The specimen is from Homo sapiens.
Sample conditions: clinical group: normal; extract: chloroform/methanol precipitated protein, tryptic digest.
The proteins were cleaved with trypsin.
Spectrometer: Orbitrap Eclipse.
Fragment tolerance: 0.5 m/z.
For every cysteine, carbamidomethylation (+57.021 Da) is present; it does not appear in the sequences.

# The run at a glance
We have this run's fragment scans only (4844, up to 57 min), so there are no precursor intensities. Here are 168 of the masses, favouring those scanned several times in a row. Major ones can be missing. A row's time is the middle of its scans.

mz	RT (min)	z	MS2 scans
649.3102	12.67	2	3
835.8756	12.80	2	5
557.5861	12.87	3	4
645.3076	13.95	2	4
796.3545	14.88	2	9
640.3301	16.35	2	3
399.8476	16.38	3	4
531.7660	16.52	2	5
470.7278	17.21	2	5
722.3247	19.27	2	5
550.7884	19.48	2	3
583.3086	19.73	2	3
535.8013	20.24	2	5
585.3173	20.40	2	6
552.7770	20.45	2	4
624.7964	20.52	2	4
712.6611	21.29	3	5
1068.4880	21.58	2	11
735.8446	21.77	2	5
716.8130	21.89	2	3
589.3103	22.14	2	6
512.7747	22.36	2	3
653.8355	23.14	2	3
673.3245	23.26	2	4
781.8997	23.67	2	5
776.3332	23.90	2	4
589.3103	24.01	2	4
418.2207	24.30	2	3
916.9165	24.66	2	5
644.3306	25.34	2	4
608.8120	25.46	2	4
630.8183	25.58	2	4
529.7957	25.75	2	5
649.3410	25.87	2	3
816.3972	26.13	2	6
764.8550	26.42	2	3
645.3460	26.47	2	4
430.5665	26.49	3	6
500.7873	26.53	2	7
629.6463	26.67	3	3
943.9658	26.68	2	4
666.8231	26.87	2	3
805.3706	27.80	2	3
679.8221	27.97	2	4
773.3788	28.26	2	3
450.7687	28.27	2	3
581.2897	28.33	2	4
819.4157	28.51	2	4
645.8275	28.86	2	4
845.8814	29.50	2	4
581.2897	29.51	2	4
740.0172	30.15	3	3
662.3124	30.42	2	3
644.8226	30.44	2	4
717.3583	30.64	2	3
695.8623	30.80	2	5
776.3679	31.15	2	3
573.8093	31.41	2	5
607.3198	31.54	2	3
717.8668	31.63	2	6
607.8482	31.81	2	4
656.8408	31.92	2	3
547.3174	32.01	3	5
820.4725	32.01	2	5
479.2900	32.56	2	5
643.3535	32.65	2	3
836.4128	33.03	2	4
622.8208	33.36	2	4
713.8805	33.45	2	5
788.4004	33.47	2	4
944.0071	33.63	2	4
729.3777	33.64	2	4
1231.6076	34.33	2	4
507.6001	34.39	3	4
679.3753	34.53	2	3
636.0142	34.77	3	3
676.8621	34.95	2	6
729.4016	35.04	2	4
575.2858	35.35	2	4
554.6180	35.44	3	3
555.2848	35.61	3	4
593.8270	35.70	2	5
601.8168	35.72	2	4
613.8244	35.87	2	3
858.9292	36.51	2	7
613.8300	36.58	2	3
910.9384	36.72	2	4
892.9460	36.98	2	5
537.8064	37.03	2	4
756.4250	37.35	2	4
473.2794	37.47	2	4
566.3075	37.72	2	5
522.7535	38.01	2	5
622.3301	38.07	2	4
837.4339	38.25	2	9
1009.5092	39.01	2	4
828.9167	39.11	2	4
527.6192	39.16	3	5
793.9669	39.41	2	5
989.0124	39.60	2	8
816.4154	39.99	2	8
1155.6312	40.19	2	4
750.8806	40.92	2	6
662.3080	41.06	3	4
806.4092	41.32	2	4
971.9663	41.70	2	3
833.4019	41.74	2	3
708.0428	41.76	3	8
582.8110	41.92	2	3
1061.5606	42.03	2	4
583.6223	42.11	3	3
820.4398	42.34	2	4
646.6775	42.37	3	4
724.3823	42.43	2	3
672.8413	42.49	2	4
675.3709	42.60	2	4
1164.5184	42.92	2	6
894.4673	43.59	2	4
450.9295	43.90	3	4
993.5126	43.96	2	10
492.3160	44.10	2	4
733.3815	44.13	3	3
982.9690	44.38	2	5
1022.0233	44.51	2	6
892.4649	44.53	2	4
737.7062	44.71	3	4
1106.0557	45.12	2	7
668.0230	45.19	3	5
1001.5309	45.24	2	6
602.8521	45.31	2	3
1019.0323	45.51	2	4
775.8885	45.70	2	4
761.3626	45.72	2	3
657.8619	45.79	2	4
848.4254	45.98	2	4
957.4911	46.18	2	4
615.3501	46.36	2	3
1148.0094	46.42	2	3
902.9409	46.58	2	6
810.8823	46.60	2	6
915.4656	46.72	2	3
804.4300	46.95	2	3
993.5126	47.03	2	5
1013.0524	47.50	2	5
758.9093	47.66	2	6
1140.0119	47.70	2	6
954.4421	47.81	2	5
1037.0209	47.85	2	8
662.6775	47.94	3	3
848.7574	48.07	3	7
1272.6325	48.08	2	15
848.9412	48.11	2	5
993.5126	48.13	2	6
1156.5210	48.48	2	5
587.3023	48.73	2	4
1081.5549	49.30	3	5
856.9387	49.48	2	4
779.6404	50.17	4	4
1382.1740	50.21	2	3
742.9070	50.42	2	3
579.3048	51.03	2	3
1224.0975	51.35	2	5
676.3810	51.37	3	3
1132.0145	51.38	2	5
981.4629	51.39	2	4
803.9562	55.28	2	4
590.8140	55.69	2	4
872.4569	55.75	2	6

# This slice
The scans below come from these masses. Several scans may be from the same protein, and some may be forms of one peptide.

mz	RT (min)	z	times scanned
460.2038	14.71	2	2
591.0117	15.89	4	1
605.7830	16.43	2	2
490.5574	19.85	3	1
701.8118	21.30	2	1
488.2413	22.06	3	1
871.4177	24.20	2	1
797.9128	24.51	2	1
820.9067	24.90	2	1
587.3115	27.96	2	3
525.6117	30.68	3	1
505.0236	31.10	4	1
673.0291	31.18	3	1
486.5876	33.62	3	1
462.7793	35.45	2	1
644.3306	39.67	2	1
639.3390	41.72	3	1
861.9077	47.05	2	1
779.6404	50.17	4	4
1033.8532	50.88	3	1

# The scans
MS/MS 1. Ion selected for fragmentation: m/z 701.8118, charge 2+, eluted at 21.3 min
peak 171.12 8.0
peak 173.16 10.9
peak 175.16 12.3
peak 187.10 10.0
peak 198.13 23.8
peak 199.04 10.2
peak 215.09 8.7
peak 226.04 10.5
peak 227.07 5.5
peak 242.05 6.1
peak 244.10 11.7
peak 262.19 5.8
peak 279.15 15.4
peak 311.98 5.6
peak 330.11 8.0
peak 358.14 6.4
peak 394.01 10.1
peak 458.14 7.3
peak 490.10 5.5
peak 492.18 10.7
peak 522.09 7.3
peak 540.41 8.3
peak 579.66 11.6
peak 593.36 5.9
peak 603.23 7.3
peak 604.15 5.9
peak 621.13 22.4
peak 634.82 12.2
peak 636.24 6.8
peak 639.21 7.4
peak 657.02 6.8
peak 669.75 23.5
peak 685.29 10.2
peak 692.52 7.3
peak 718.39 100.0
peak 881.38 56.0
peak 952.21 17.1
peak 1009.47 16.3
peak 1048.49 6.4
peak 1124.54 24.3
Suggested sequence: MM[Oxidation]DKYPEMVSR
Confidence: 0.75
Close rivals: M[Oxidation]MDKYPEMVSR, 0.25
Too few site-determining ions to place the modification firmly.
Identified fragments for the leading candidate:
y6 718.39
y7 881.38
y9 1124.54
y5 621.13
y8 1009.47
b2 279.15
y1 175.16
y2-H2O 244.10
y4 492.18
b5 685.29
b3 394.01
b4 522.09
y5-H2O 603.23
y10++ 636.24
y2 262.19

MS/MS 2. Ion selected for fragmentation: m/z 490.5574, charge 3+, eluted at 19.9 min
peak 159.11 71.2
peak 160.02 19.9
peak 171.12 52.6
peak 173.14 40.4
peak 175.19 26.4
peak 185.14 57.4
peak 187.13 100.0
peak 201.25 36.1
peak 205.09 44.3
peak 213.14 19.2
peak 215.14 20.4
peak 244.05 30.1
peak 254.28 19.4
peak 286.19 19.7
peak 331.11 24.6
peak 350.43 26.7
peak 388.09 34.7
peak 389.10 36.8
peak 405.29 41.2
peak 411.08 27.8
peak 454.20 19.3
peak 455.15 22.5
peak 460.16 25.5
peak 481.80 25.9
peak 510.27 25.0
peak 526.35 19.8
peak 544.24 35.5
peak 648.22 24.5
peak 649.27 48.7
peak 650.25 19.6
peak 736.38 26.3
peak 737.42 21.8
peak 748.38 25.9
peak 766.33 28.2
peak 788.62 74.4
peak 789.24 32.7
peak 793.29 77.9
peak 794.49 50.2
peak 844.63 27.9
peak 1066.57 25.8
Suggested sequence: GM[Oxidation]ALYEEEQVER
Confidence: 0.99
Identified fragments:
b2 205.09
b4 389.10
y6 789.24
y1 175.19
y7++ 460.16
b11++ 648.22
y2-H2O 286.19

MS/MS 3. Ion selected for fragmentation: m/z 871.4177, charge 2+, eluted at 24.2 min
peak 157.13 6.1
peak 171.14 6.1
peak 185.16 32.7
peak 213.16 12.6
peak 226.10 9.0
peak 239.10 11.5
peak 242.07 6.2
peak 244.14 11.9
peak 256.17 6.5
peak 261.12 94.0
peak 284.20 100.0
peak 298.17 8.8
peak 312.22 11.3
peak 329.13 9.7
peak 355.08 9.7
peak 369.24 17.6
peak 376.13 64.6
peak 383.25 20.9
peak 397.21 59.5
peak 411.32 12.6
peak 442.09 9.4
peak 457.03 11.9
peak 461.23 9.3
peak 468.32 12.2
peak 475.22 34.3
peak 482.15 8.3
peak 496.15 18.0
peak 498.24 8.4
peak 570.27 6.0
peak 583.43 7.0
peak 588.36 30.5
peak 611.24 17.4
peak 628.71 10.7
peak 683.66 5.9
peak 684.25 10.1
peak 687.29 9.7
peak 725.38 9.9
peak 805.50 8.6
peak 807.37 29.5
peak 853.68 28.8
Suggested sequence: KNKEQLSDM[Oxidation]M[Oxidation]MINK
Confidence: 0.20
Close rivals: KNKEQLSDM[Oxidation]MM[Oxidation]INK, 0.20; KNKEQLSDMM[Oxidation]M[Oxidation]INK, 0.20
Too few site-determining ions to place the modification firmly.
Identified fragments for the leading candidate:
y2 261.12
y13++ 807.37
b5-NH3 611.24
y2-NH3 244.14
b2-NH3 226.10
b4-H2O 482.15

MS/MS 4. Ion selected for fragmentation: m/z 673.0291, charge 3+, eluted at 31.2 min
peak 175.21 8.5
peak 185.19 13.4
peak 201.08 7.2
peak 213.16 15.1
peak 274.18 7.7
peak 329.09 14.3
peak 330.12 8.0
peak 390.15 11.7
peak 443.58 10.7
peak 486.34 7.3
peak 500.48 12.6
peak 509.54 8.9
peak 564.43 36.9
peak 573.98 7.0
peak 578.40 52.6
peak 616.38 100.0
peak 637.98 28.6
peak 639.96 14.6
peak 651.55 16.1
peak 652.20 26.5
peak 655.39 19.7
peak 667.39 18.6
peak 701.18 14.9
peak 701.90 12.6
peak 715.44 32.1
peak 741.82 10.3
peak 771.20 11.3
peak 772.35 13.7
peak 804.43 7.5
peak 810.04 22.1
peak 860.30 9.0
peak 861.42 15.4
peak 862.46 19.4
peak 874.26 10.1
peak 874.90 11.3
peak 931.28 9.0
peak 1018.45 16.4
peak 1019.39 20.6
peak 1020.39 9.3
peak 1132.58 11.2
Suggested sequence: VGLEHLRVNHFVPEAGSR
Confidence: 0.99
Identified fragments:
y6 616.38
b10++ 578.40
y7 715.44
b11++ 652.20
y14++ 810.04
y8 862.46
precursor-H2O+++ 667.39
b9 1018.45
y9++ or b13+++ 500.48
y4 390.15
y15++ 874.90
y16++ 931.28
y1 175.21

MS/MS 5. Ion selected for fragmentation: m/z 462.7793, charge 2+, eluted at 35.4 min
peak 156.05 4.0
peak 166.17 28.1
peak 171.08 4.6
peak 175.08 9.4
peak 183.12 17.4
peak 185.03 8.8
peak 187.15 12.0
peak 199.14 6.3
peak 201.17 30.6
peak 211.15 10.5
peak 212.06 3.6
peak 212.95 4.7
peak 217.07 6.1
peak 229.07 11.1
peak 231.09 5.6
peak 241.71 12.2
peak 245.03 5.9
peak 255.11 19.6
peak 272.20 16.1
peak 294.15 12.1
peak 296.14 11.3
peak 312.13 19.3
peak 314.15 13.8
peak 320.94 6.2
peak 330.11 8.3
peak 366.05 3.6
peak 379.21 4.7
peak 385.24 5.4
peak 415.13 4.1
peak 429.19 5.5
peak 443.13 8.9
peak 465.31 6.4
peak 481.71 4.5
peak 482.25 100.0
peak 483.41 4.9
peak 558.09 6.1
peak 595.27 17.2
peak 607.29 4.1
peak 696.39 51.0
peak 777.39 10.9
Suggested sequence: EVTLPLPR
Confidence: 0.90
Close rivals: SPSLPPKAK, 0.05
The evidence is split between these peptides.
Identified fragments for the leading candidate:
y4 482.25
y6 696.39
a2 201.17
y2-NH3 255.11
b3-H2O 312.13
y5 595.27
y2 272.20
y4++ 241.71
b2 229.07
y7-H2O 777.39
b2-H2O 211.15
y1 175.08
b4 443.13
b3 330.11
y4-NH3 465.31
y3 385.24
y4 M+1 483.41
a4 415.13

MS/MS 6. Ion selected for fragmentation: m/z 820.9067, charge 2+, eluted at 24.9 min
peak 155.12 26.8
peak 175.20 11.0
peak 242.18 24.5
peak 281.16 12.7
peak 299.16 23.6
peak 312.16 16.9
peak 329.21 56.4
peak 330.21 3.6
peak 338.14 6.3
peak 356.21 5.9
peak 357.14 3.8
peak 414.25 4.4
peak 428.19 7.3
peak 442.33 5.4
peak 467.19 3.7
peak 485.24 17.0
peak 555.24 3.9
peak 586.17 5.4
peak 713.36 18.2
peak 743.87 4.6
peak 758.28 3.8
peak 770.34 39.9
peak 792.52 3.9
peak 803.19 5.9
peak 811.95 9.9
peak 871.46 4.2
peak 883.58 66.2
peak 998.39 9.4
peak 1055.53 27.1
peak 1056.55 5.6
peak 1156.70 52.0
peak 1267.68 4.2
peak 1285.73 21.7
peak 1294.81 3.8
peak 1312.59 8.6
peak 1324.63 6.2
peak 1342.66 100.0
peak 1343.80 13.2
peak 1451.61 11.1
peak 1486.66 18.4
Suggested sequence: GP[Oxidation]KGETGDLGPMGVPGR
Confidence: 0.99
Identified fragments:
y14 1342.66
y9 883.58
y3 329.21
y12 1156.70
y8 770.34
y11 1055.53
b3 299.16
y13 1285.73
y7 713.36
b5 or y5 485.24
y3-NH3 312.16
y14 M+1 1343.80
b3-H2O 281.16
y1 175.20
precursor-H2O++ 811.95
y10 998.39
b14 1312.59
y4 428.19
b4-H2O 338.14
y14-H2O 1324.63
b4 356.21
y11 M+1 1056.55
y9++ 442.33
b6 586.17
b9 871.46
y13-H2O 1267.68
y16++ 792.52
b14-H2O 1294.81
b8 758.28
b5-H2O 467.19

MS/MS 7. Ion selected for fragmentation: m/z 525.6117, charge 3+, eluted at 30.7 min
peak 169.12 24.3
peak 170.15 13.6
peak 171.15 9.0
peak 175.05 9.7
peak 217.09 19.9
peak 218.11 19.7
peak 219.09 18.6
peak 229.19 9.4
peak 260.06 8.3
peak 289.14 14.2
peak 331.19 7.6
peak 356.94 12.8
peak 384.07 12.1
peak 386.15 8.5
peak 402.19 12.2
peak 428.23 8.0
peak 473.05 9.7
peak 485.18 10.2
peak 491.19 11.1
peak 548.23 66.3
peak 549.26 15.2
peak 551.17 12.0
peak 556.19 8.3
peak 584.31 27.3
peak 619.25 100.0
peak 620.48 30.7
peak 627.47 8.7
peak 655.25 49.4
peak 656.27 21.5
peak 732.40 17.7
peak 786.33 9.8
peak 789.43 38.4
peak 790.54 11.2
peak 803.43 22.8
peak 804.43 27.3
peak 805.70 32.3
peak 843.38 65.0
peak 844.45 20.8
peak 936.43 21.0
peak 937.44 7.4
Suggested sequence: KADIGVAMGIAGSDAAK
Confidence: 0.99
Identified fragments:
y7 619.25
y6 548.23
b9 843.38
b7 655.25
y9 789.43
b6 584.31
b7 M+1 656.27
b9 M+1 844.45
y2 218.11
y8 732.40
y6 M+1 549.26
y3 289.14
y9 M+1 790.54
y5 491.19
b5 485.18
b8 786.33
y4-H2O or y9-H2O++ 386.15
b4 428.23

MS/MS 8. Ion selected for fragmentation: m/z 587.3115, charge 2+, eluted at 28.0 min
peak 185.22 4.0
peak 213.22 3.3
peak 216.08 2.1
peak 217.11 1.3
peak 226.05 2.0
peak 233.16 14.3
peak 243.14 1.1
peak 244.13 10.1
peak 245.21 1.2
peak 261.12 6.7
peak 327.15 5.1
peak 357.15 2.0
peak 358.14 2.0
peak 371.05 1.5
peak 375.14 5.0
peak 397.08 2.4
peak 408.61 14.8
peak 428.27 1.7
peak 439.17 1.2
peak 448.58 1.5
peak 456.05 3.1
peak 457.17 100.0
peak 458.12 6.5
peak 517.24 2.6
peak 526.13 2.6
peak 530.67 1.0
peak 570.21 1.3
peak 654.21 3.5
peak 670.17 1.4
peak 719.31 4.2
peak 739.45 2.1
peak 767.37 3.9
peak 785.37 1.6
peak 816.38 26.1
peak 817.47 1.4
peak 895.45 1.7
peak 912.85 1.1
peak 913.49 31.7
Suggested sequence: [Acetyl]-M[Oxidation]APERLRSR
Confidence: 0.90
Identified fragments:
y7++ 457.17
y7 913.49
y6 816.38
y6++ 408.61
a2 233.16
y2-H2O 244.13
b2 261.12
b6-NH3 739.45
b3 358.14
y6 M+1 817.47

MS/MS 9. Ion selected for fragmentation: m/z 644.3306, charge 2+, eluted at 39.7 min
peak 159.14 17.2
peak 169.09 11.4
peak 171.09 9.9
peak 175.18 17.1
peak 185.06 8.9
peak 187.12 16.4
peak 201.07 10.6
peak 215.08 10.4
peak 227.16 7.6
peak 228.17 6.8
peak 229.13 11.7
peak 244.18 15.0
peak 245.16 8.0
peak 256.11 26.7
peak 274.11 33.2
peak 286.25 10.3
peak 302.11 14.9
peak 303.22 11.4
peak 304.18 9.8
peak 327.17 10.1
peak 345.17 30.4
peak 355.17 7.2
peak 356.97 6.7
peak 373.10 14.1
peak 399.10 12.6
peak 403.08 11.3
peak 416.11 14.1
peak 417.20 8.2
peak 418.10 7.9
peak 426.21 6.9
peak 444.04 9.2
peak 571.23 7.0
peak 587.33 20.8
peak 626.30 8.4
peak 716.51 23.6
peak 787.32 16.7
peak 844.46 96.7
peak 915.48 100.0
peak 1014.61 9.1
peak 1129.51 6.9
Suggested sequence: ADSELQLVEQR
Confidence: 0.99
Identified fragments:
b3 274.11
b3-H2O 256.11
a2 159.14
y1 175.18
b2 187.12
y2 303.22
b2-H2O 169.09
b4 403.08
y2-NH3 286.25
y8 1014.61
b6-H2O 626.30

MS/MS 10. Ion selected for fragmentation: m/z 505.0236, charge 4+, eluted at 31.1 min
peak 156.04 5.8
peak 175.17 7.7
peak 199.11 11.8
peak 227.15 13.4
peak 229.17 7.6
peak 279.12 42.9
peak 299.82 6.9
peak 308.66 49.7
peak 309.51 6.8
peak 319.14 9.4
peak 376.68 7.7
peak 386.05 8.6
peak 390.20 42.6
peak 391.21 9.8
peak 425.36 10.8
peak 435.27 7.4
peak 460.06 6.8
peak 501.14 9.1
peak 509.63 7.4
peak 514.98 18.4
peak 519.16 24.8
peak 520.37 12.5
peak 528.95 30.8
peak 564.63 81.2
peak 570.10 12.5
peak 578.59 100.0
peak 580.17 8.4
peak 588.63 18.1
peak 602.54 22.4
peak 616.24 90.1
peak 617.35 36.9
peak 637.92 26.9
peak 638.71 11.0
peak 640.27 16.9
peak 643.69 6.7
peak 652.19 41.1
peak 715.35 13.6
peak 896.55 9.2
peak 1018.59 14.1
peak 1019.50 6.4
Same neutral mass as scan 4, at another charge and at about the same time. The peaks in common include scan 4's b9, b10++, b11++, y1, y4, y6 and y7.
Suggested sequence: VGLEHLRVNHFVPEAGSR
Confidence: 0.99
Identified fragments:
b10++ 578.59
y6 616.24
y6++ 308.66
y4 390.20
b11++ 652.19
y6 M+1 617.35
y5 519.16
y17+++ 640.27
b9 1018.59
y7 715.35
y4 M+1 391.21
y3 319.14
b10+++ 386.05
y1 175.17
b9++ 509.63
b9 M+1 1019.50

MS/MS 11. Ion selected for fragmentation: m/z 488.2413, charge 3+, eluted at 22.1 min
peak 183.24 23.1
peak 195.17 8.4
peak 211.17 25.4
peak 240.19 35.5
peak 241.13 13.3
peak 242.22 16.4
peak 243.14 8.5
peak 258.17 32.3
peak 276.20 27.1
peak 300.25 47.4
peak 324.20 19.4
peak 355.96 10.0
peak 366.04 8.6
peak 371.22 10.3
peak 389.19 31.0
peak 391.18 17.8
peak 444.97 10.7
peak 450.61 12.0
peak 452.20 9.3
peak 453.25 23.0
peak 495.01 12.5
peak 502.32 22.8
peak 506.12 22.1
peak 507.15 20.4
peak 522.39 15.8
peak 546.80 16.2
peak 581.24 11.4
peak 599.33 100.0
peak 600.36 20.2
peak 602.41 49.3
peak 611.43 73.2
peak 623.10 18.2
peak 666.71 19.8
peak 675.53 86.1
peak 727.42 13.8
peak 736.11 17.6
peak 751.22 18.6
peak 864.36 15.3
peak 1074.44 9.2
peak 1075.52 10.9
Suggested sequence: IQDLETENMELK
Confidence: 0.90
Identified fragments:
b5 599.33
y11++ 675.53
y10++ 611.43
b10++ 602.41
b5++ 300.25
y3 389.19
b4-NH3 453.25
y4-H2O 502.32
b5 M+1 600.36
b2 242.22
y7 864.36
b5-H2O 581.24
y3-H2O 371.22
b4-H2O 452.20
b9 1074.44
y3++ 195.17

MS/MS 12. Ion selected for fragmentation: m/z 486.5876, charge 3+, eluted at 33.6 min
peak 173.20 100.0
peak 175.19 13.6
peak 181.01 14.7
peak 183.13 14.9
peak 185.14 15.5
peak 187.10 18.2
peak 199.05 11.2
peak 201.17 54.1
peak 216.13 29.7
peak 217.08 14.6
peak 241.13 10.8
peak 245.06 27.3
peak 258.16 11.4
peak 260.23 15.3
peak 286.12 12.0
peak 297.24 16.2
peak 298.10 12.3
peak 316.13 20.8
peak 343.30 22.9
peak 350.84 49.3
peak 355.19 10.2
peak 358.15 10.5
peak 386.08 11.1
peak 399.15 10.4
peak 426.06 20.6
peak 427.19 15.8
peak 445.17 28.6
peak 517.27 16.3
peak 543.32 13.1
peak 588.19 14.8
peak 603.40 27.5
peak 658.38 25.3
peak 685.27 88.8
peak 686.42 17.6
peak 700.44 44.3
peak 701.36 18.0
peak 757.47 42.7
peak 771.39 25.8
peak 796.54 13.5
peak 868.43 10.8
Suggested sequence: SLDEISQPAQELK
Confidence: 0.90
Close rivals: GEAPFAQRIDPTR, 0.05
The evidence is split between these peptides.
Identified fragments for the leading candidate:
a2 173.20
y6 685.27
b2 201.17
b4 445.17
y6++ 343.30
b3 316.13
y6 M+1 686.42
y4 517.27
y2 260.23
b2-H2O 183.13
y5 588.19

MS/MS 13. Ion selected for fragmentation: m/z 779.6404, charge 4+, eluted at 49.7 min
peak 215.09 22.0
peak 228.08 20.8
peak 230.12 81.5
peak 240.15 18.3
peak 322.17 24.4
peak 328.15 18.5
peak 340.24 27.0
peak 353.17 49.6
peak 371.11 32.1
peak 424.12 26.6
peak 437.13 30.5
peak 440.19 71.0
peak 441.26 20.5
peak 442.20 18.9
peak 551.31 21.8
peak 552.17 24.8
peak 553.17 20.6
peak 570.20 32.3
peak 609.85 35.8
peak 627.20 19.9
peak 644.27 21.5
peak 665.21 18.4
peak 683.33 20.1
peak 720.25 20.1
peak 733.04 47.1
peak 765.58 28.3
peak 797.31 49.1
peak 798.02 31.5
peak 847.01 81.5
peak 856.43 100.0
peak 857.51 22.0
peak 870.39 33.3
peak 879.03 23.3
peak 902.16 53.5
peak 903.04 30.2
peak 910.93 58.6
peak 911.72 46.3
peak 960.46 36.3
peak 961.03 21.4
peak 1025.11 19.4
Suggested sequence: ELQAQLQEQQVQVEMDM[Oxidation]SKPDLTAALR
Confidence: 0.75
Close rivals: ELQAQLQEQQVQVEM[Oxidation]DMSKPDLTAALR, 0.15
Too few site-determining ions to place the modification firmly.
Identified fragments for the leading candidate:
y8 856.43
y15++ 847.01
y16++ 910.93
b3-H2O 353.17
y14++ 797.31
y13++ 733.04
y17++ 960.46
y11++ 609.85
b5 570.20
b3 371.11
b4-H2O 424.12
b5-H2O 552.17
y8 M+1 857.51
a2 215.09
y6 644.27
b6 683.33
b6-H2O 665.21

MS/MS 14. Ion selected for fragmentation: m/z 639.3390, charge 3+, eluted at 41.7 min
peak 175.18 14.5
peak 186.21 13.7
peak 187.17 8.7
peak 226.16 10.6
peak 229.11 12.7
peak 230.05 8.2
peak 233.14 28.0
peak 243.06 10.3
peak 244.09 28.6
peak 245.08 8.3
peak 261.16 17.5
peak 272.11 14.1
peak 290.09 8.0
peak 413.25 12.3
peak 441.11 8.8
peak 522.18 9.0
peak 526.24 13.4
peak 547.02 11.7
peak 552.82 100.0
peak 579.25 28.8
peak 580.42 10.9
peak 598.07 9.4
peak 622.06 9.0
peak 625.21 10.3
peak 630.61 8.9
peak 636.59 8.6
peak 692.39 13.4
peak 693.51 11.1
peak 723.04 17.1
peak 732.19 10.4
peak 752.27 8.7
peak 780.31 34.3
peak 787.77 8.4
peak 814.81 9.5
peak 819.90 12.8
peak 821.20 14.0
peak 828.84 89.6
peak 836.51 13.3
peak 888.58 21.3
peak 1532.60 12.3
Suggested sequence: PYPPNVGEEIQIGHIPR
Confidence: 0.90
Identified fragments:
y15+++ 552.82
y15++ 828.84
y14++ 780.31
y5 579.25
a2 233.14
b2 261.16
y1 175.18
y2 272.11
y6 692.39
y5 M+1 580.42
y11++ 625.21
b2-H2O 243.06
y4 522.18
y5++ 290.09

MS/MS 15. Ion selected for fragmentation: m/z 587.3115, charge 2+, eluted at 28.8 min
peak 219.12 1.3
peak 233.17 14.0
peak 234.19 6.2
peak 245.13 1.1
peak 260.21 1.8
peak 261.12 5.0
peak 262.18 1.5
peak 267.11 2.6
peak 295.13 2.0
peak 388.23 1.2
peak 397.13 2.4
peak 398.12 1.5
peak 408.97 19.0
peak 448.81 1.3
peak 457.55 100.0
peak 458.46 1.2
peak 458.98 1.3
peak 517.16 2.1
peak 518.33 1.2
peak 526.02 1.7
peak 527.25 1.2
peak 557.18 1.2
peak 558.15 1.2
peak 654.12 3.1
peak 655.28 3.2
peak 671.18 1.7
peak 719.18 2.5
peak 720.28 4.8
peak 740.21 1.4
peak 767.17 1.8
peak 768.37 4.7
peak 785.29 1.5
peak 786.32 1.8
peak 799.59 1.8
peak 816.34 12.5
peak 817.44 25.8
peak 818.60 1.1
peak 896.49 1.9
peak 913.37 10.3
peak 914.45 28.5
The same precursor as scan 8. Recurring here: scan 8's b2, y6, y6++, y7 and y7++.
Suggested sequence: [Acetyl]-M[Oxidation]APERLRSR
Confidence: 0.90
Identified fragments:
y7++ 457.55
y6++ 408.97
a2 233.17
y6 816.34
y7 913.37
b2 261.12

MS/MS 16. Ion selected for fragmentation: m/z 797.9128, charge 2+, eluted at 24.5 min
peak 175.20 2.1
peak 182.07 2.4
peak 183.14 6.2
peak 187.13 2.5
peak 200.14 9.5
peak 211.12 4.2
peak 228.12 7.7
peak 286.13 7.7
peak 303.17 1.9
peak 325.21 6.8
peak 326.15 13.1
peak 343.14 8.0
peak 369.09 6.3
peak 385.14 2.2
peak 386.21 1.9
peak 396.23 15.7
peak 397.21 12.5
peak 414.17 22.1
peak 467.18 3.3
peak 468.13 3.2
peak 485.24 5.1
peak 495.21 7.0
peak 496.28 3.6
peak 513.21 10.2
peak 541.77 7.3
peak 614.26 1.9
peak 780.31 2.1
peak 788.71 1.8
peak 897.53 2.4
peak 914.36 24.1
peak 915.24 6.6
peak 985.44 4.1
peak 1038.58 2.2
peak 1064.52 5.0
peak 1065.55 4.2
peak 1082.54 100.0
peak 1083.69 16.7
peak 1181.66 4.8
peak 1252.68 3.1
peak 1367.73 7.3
Suggested sequence: [Acetyl]-SRKASENVEYTLR
Confidence: 0.99
Identified fragments:
b8 914.36
b3 414.17
b3-H2O 396.23
b9-H2O++ 513.21
b2 286.13
b8 M+1 915.24
b4 485.24
y10 1181.66
b4-H2O 467.18
b8-NH3 897.53
y6 780.31
y1 175.20

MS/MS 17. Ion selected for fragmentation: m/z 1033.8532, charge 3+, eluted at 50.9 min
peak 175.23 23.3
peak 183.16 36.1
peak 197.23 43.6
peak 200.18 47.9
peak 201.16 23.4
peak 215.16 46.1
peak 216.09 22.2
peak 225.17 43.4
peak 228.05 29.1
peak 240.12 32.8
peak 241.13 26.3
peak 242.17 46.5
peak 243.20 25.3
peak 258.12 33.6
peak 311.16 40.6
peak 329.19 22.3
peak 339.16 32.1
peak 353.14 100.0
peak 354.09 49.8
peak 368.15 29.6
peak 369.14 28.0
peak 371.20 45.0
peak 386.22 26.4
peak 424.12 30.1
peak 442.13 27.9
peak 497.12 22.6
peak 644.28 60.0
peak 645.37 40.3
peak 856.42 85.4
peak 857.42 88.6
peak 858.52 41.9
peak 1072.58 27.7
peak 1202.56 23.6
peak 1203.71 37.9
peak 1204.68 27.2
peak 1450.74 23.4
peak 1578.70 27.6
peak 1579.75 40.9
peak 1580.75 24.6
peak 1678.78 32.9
Suggested sequence: ELQAQLQEQQVQVEMDMSKPDLTAALR
Confidence: 0.90
Identified fragments:
b3-H2O 353.14
y8 856.42
y6 644.28
a2 215.16
b3 371.20
b2-H2O 225.17
b4-H2O 424.12
b4 442.13
y11 1202.56
y1 175.23

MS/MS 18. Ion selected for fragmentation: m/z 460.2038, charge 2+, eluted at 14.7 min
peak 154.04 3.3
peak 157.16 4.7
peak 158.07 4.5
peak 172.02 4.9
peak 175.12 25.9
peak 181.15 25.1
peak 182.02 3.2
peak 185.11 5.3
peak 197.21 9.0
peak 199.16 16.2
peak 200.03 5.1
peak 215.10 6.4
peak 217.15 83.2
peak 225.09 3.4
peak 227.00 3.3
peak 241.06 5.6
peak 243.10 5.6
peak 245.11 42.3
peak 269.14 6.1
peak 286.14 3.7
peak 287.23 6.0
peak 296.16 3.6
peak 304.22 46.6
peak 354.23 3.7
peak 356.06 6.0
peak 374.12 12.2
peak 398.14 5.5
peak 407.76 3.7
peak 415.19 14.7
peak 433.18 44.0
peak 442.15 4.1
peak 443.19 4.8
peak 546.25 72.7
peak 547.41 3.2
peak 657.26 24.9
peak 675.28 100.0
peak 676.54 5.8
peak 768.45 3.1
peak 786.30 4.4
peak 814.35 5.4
Suggested sequence: DEELEER
Confidence: 0.99
Identified fragments:
y5 675.28
a2 217.15
y4 546.25
y2 304.22
y3 433.18
b2 245.11
y1 175.12
y5-H2O 657.26
y3-H2O 415.19
b3 374.12
b3-H2O 356.06
y2-NH3 287.23
y1-H2O 157.16
y6-H2O 786.30
y2-H2O 286.14
b2-H2O 227.00
y4 M+1 547.41

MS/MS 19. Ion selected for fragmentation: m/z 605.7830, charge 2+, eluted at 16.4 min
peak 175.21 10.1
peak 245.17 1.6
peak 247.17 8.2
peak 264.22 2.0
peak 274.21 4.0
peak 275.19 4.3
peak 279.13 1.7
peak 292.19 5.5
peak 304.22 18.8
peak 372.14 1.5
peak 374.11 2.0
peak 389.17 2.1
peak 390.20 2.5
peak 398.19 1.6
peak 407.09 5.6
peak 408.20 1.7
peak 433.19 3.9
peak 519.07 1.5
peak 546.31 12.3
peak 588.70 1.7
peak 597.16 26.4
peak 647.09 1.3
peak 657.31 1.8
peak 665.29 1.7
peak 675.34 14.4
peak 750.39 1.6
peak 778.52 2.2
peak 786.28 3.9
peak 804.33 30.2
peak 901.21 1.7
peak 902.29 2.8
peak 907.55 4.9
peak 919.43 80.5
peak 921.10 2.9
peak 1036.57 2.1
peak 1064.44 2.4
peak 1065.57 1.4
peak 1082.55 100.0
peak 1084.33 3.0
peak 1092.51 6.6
Relative to scan 18, this peptide measures about 291.16 Da heavier. Shared peaks include scan 18's y1, y2, y3, y4 and y5. Moved by the same mass: scan 18's b3 to 665.29 (b5 here).
Suggested sequence: KYDEELEER
Confidence: 0.99
Identified fragments:
y8 1082.55
y7 919.43
y6 804.33
y2 304.22
y5 675.34
y4 546.31
y1 175.21
b3 407.09
b2 292.19
b7 907.55
b2-NH3 275.19
b2-H2O 274.21
y3 433.19
y6-H2O 786.28
y7-NH3 902.29
b3-NH3 390.20
y8-H2O 1064.44
b6 778.52
b3-H2O 389.17
b8 1036.57
b5 665.29
b3 M+1 408.20

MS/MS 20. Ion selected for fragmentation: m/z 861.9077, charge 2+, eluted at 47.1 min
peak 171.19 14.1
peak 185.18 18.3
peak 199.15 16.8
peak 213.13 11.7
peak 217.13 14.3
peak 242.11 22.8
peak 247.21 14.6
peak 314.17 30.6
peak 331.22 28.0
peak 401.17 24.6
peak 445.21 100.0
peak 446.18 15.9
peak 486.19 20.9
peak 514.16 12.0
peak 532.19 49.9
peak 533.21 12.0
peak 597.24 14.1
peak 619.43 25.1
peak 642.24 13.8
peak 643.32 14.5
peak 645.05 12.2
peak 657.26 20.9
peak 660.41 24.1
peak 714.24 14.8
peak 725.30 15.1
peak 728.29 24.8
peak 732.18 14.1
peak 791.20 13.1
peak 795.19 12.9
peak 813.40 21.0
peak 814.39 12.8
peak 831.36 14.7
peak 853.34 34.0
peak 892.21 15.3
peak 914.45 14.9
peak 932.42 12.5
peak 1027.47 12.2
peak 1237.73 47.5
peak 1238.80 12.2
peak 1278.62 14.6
Suggested sequence: SQDNSVNFSNSWPLK
Confidence: 0.90
Identified fragments:
b4 445.21
b5 532.19
precursor-H2O++ 853.34
b3-NH3 314.17
b3 331.22
b7-NH3 728.29
y2-H2O 242.11
y7-H2O 813.40
b2-NH3 199.15
b4 M+1 446.18
b8 892.21
y7 831.36
y11 1278.62
y7-H2O M+1 814.39
b5-H2O 514.16
b5 M+1 533.21

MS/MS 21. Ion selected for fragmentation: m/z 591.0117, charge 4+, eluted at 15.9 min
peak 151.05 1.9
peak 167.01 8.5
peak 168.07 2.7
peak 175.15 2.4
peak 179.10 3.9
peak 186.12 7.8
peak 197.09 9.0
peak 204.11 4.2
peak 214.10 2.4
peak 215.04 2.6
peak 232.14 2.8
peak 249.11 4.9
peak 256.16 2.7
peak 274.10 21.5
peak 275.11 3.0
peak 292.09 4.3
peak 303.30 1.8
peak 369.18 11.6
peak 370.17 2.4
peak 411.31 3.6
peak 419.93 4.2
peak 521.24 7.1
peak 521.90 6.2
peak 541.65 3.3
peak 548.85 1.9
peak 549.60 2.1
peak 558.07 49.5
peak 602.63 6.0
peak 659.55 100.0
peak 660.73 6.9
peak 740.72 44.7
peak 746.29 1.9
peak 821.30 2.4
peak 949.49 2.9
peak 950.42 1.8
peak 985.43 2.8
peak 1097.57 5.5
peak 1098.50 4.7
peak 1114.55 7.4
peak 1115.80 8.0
Suggested sequence: SYPLCPYCYNHPPFRDM[Oxidation]K
Confidence: 0.65
Identified fragments:
b10++ 659.55
y11++ 740.72
y4-H2O++ 274.10

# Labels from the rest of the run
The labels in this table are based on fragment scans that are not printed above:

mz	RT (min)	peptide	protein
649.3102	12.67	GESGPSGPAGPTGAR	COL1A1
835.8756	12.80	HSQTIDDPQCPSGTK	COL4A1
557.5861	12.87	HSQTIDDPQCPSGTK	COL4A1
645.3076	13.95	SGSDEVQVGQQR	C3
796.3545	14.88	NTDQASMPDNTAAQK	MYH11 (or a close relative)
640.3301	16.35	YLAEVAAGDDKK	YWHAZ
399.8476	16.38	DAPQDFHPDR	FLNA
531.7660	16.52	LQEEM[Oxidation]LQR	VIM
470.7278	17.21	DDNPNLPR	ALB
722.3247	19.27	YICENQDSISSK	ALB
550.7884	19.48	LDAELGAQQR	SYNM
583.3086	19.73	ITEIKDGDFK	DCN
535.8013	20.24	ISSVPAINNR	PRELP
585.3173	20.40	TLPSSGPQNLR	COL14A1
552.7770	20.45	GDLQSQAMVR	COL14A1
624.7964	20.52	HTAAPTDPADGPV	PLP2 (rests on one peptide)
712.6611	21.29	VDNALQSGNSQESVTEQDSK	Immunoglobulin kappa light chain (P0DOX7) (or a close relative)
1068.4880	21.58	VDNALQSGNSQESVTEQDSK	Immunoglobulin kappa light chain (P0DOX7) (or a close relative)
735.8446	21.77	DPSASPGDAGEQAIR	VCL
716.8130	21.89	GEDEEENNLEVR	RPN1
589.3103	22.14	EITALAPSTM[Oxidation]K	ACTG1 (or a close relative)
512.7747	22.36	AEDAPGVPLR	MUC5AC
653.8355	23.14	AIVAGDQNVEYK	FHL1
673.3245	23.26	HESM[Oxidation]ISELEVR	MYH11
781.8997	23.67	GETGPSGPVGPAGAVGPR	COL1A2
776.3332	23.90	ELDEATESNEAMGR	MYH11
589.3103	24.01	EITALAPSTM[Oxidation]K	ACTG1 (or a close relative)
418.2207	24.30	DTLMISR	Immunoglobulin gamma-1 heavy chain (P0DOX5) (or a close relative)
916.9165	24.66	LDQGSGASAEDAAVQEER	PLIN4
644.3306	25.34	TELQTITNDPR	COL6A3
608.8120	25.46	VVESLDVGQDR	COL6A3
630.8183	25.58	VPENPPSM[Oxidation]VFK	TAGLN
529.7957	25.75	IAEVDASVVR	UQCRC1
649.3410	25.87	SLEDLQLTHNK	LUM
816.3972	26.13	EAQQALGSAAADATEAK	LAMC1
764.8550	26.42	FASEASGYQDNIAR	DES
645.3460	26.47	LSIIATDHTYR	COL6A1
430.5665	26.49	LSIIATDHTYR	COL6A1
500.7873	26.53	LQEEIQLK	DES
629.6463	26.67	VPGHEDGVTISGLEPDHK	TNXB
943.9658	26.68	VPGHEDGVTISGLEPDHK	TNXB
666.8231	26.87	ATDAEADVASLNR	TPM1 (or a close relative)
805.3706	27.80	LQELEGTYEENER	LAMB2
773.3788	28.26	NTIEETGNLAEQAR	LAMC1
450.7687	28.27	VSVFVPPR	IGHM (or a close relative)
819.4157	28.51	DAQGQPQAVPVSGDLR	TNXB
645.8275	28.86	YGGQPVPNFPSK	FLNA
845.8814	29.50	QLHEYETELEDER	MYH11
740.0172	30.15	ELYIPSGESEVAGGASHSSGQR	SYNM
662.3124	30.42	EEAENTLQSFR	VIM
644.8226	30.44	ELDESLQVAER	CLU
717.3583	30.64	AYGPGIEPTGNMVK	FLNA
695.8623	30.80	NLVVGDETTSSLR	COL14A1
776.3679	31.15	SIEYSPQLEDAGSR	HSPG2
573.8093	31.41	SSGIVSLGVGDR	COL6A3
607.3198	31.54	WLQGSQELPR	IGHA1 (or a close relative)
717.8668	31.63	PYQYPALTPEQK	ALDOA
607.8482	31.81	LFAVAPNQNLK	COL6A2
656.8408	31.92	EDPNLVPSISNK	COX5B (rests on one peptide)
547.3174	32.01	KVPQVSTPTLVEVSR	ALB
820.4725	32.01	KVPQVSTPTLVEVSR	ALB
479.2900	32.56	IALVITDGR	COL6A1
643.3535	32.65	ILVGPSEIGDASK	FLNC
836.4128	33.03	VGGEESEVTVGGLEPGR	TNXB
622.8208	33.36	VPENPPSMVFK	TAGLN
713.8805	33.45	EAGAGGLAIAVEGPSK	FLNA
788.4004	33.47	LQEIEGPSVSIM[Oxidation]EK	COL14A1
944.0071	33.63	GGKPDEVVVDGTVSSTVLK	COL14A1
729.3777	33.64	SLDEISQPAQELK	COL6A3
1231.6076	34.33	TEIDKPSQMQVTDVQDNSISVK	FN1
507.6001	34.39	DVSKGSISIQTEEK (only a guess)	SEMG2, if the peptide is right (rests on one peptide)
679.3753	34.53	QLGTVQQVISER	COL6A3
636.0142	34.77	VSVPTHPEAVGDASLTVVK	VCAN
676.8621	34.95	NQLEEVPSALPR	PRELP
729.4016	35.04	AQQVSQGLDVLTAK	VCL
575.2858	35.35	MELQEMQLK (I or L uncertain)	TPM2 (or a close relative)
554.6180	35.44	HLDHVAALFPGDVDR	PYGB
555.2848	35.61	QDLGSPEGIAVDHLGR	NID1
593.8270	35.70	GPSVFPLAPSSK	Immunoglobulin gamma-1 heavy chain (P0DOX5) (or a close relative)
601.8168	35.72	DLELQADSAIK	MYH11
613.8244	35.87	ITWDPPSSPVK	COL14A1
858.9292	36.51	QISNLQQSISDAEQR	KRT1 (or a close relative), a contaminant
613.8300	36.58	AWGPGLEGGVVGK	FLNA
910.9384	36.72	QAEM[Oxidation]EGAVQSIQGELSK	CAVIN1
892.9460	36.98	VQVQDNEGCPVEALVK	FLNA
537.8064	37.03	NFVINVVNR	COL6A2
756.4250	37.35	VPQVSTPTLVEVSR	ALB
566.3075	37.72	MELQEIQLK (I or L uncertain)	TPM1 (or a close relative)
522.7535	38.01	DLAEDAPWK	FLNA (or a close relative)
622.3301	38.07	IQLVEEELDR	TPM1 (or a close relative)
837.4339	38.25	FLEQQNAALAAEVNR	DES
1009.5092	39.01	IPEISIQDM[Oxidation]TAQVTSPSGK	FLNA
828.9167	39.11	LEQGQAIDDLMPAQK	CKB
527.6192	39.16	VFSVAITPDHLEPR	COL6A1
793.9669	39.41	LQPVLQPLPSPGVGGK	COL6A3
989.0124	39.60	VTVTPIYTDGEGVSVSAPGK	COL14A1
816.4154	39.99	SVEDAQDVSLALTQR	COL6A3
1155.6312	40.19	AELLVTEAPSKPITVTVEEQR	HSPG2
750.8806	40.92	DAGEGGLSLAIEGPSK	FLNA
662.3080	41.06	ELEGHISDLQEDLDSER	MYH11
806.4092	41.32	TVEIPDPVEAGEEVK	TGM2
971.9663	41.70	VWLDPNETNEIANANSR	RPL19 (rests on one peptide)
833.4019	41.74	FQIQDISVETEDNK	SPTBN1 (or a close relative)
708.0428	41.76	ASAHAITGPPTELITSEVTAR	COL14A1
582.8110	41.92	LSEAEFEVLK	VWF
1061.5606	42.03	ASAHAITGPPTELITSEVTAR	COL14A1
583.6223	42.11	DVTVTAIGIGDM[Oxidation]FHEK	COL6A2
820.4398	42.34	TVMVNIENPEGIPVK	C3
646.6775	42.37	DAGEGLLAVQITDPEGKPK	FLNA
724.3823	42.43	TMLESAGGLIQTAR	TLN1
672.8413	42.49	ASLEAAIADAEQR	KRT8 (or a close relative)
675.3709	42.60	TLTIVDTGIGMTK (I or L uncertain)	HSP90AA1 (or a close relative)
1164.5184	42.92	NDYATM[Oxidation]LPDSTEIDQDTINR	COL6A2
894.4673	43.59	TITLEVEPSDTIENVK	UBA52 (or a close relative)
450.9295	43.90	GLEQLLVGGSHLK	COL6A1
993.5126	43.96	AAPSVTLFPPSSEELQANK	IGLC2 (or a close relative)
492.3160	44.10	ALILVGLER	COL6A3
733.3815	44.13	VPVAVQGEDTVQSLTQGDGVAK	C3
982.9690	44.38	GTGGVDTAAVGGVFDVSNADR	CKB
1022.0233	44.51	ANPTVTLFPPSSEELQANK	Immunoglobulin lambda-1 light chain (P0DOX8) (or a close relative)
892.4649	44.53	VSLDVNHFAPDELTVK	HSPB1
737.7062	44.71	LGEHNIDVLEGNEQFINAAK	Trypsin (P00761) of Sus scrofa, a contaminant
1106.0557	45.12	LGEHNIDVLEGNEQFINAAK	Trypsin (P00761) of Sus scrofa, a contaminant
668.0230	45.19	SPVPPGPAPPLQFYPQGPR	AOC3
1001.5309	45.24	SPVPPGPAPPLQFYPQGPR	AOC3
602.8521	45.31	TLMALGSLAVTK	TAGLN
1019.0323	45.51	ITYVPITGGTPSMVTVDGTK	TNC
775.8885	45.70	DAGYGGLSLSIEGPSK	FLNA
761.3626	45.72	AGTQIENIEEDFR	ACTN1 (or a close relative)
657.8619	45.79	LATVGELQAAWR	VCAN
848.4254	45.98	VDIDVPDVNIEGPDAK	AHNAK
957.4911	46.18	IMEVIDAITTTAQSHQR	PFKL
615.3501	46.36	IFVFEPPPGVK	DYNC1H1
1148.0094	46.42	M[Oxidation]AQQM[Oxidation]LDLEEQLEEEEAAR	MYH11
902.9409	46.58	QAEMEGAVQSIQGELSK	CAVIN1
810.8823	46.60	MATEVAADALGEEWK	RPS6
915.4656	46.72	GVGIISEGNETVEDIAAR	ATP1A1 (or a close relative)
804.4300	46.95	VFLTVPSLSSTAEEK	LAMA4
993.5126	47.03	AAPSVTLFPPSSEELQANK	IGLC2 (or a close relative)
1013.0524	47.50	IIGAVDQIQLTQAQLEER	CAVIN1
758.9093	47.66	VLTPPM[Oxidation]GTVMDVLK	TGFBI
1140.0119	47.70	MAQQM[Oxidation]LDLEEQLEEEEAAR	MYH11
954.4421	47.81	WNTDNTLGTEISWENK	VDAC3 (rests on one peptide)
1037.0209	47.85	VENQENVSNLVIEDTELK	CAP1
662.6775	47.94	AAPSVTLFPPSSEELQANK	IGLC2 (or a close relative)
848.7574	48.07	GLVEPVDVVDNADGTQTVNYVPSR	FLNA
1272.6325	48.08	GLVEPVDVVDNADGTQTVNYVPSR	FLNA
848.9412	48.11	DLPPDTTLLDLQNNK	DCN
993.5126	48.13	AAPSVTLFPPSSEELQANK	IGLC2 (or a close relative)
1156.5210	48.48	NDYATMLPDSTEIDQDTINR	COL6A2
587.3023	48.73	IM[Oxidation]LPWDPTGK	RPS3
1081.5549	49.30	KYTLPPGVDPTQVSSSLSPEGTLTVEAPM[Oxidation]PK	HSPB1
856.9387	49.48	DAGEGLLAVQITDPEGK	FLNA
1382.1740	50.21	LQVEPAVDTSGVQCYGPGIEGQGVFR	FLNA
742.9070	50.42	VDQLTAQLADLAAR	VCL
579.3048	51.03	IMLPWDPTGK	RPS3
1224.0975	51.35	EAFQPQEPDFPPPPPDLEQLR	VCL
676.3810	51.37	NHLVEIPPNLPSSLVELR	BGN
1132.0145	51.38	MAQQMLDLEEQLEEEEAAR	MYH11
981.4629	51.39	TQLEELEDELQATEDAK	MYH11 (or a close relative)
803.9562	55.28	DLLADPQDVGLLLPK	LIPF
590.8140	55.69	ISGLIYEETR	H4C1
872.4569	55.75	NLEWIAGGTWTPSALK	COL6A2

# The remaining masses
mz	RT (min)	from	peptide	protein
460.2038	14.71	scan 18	DEELEER	TAGLN (or a close relative)
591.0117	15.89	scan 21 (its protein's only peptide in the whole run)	SYPLCPYCYNHPPFRDM[Oxidation]K (uncertain)	TOP3B, if the peptide is right (rests on one peptide)
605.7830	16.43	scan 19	KYDEELEER	TAGLN
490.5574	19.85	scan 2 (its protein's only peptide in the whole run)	GM[Oxidation]ALYEEEQVER	RPH3A (rests on one peptide)
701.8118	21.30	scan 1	MM[Oxidation]DKYPEMVSR (site uncertain)	CPA3
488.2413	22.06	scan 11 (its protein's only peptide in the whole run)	IQDLETENMELK	GULP1 (rests on one peptide)
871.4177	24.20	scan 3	KNKEQLSDM[Oxidation]M[Oxidation]MINK (only a guess)	IQGAP1, if the peptide is right
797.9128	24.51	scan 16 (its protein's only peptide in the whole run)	[Acetyl]-SRKASENVEYTLR	SLC2A13 (rests on one peptide)
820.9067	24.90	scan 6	GP[Oxidation]KGETGDLGPMGVPGR	COL6A3
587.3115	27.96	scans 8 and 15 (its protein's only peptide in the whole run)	[Acetyl]-M[Oxidation]APERLRSR	POLE2 (rests on one peptide)
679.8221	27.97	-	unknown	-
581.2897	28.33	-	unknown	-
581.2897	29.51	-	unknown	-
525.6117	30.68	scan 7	KADIGVAMGIAGSDAAK	ATP4A
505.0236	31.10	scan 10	VGLEHLRVNHFVPEAGSR	COL6A3
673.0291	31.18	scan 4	VGLEHLRVNHFVPEAGSR	COL6A3
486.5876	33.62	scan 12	SLDEISQPAQELK	COL6A3
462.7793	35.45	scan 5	EVTLPLPR	-
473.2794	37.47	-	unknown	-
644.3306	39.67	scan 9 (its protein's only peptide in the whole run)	ADSELQLVEQR	APRT (rests on one peptide)
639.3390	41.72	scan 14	PYPPNVGEEIQIGHIPR	-
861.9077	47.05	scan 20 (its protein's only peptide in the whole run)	SQDNSVNFSNSWPLK	TOGARAM1 (rests on one peptide)
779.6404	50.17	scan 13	ELQAQLQEQQVQVEMDM[Oxidation]SKPDLTAALR (site uncertain)	DES
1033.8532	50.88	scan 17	ELQAQLQEQQVQVEMDMSKPDLTAALR	DES

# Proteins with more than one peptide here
- Scans 4, 6, 10 and 12: 3 peptides of Collagen alpha-3(VI) chain (COL6A3, P12111). These scans cover residues 561-573, 1721-1738 and 2168-2184 of its 3177 residues.
- Scans 18 and 19: 2 peptides of Transgelin (TAGLN, Q01995). These scans cover residues 21-29 of its 201 residues. 1 of the peptides could also come from a close relative.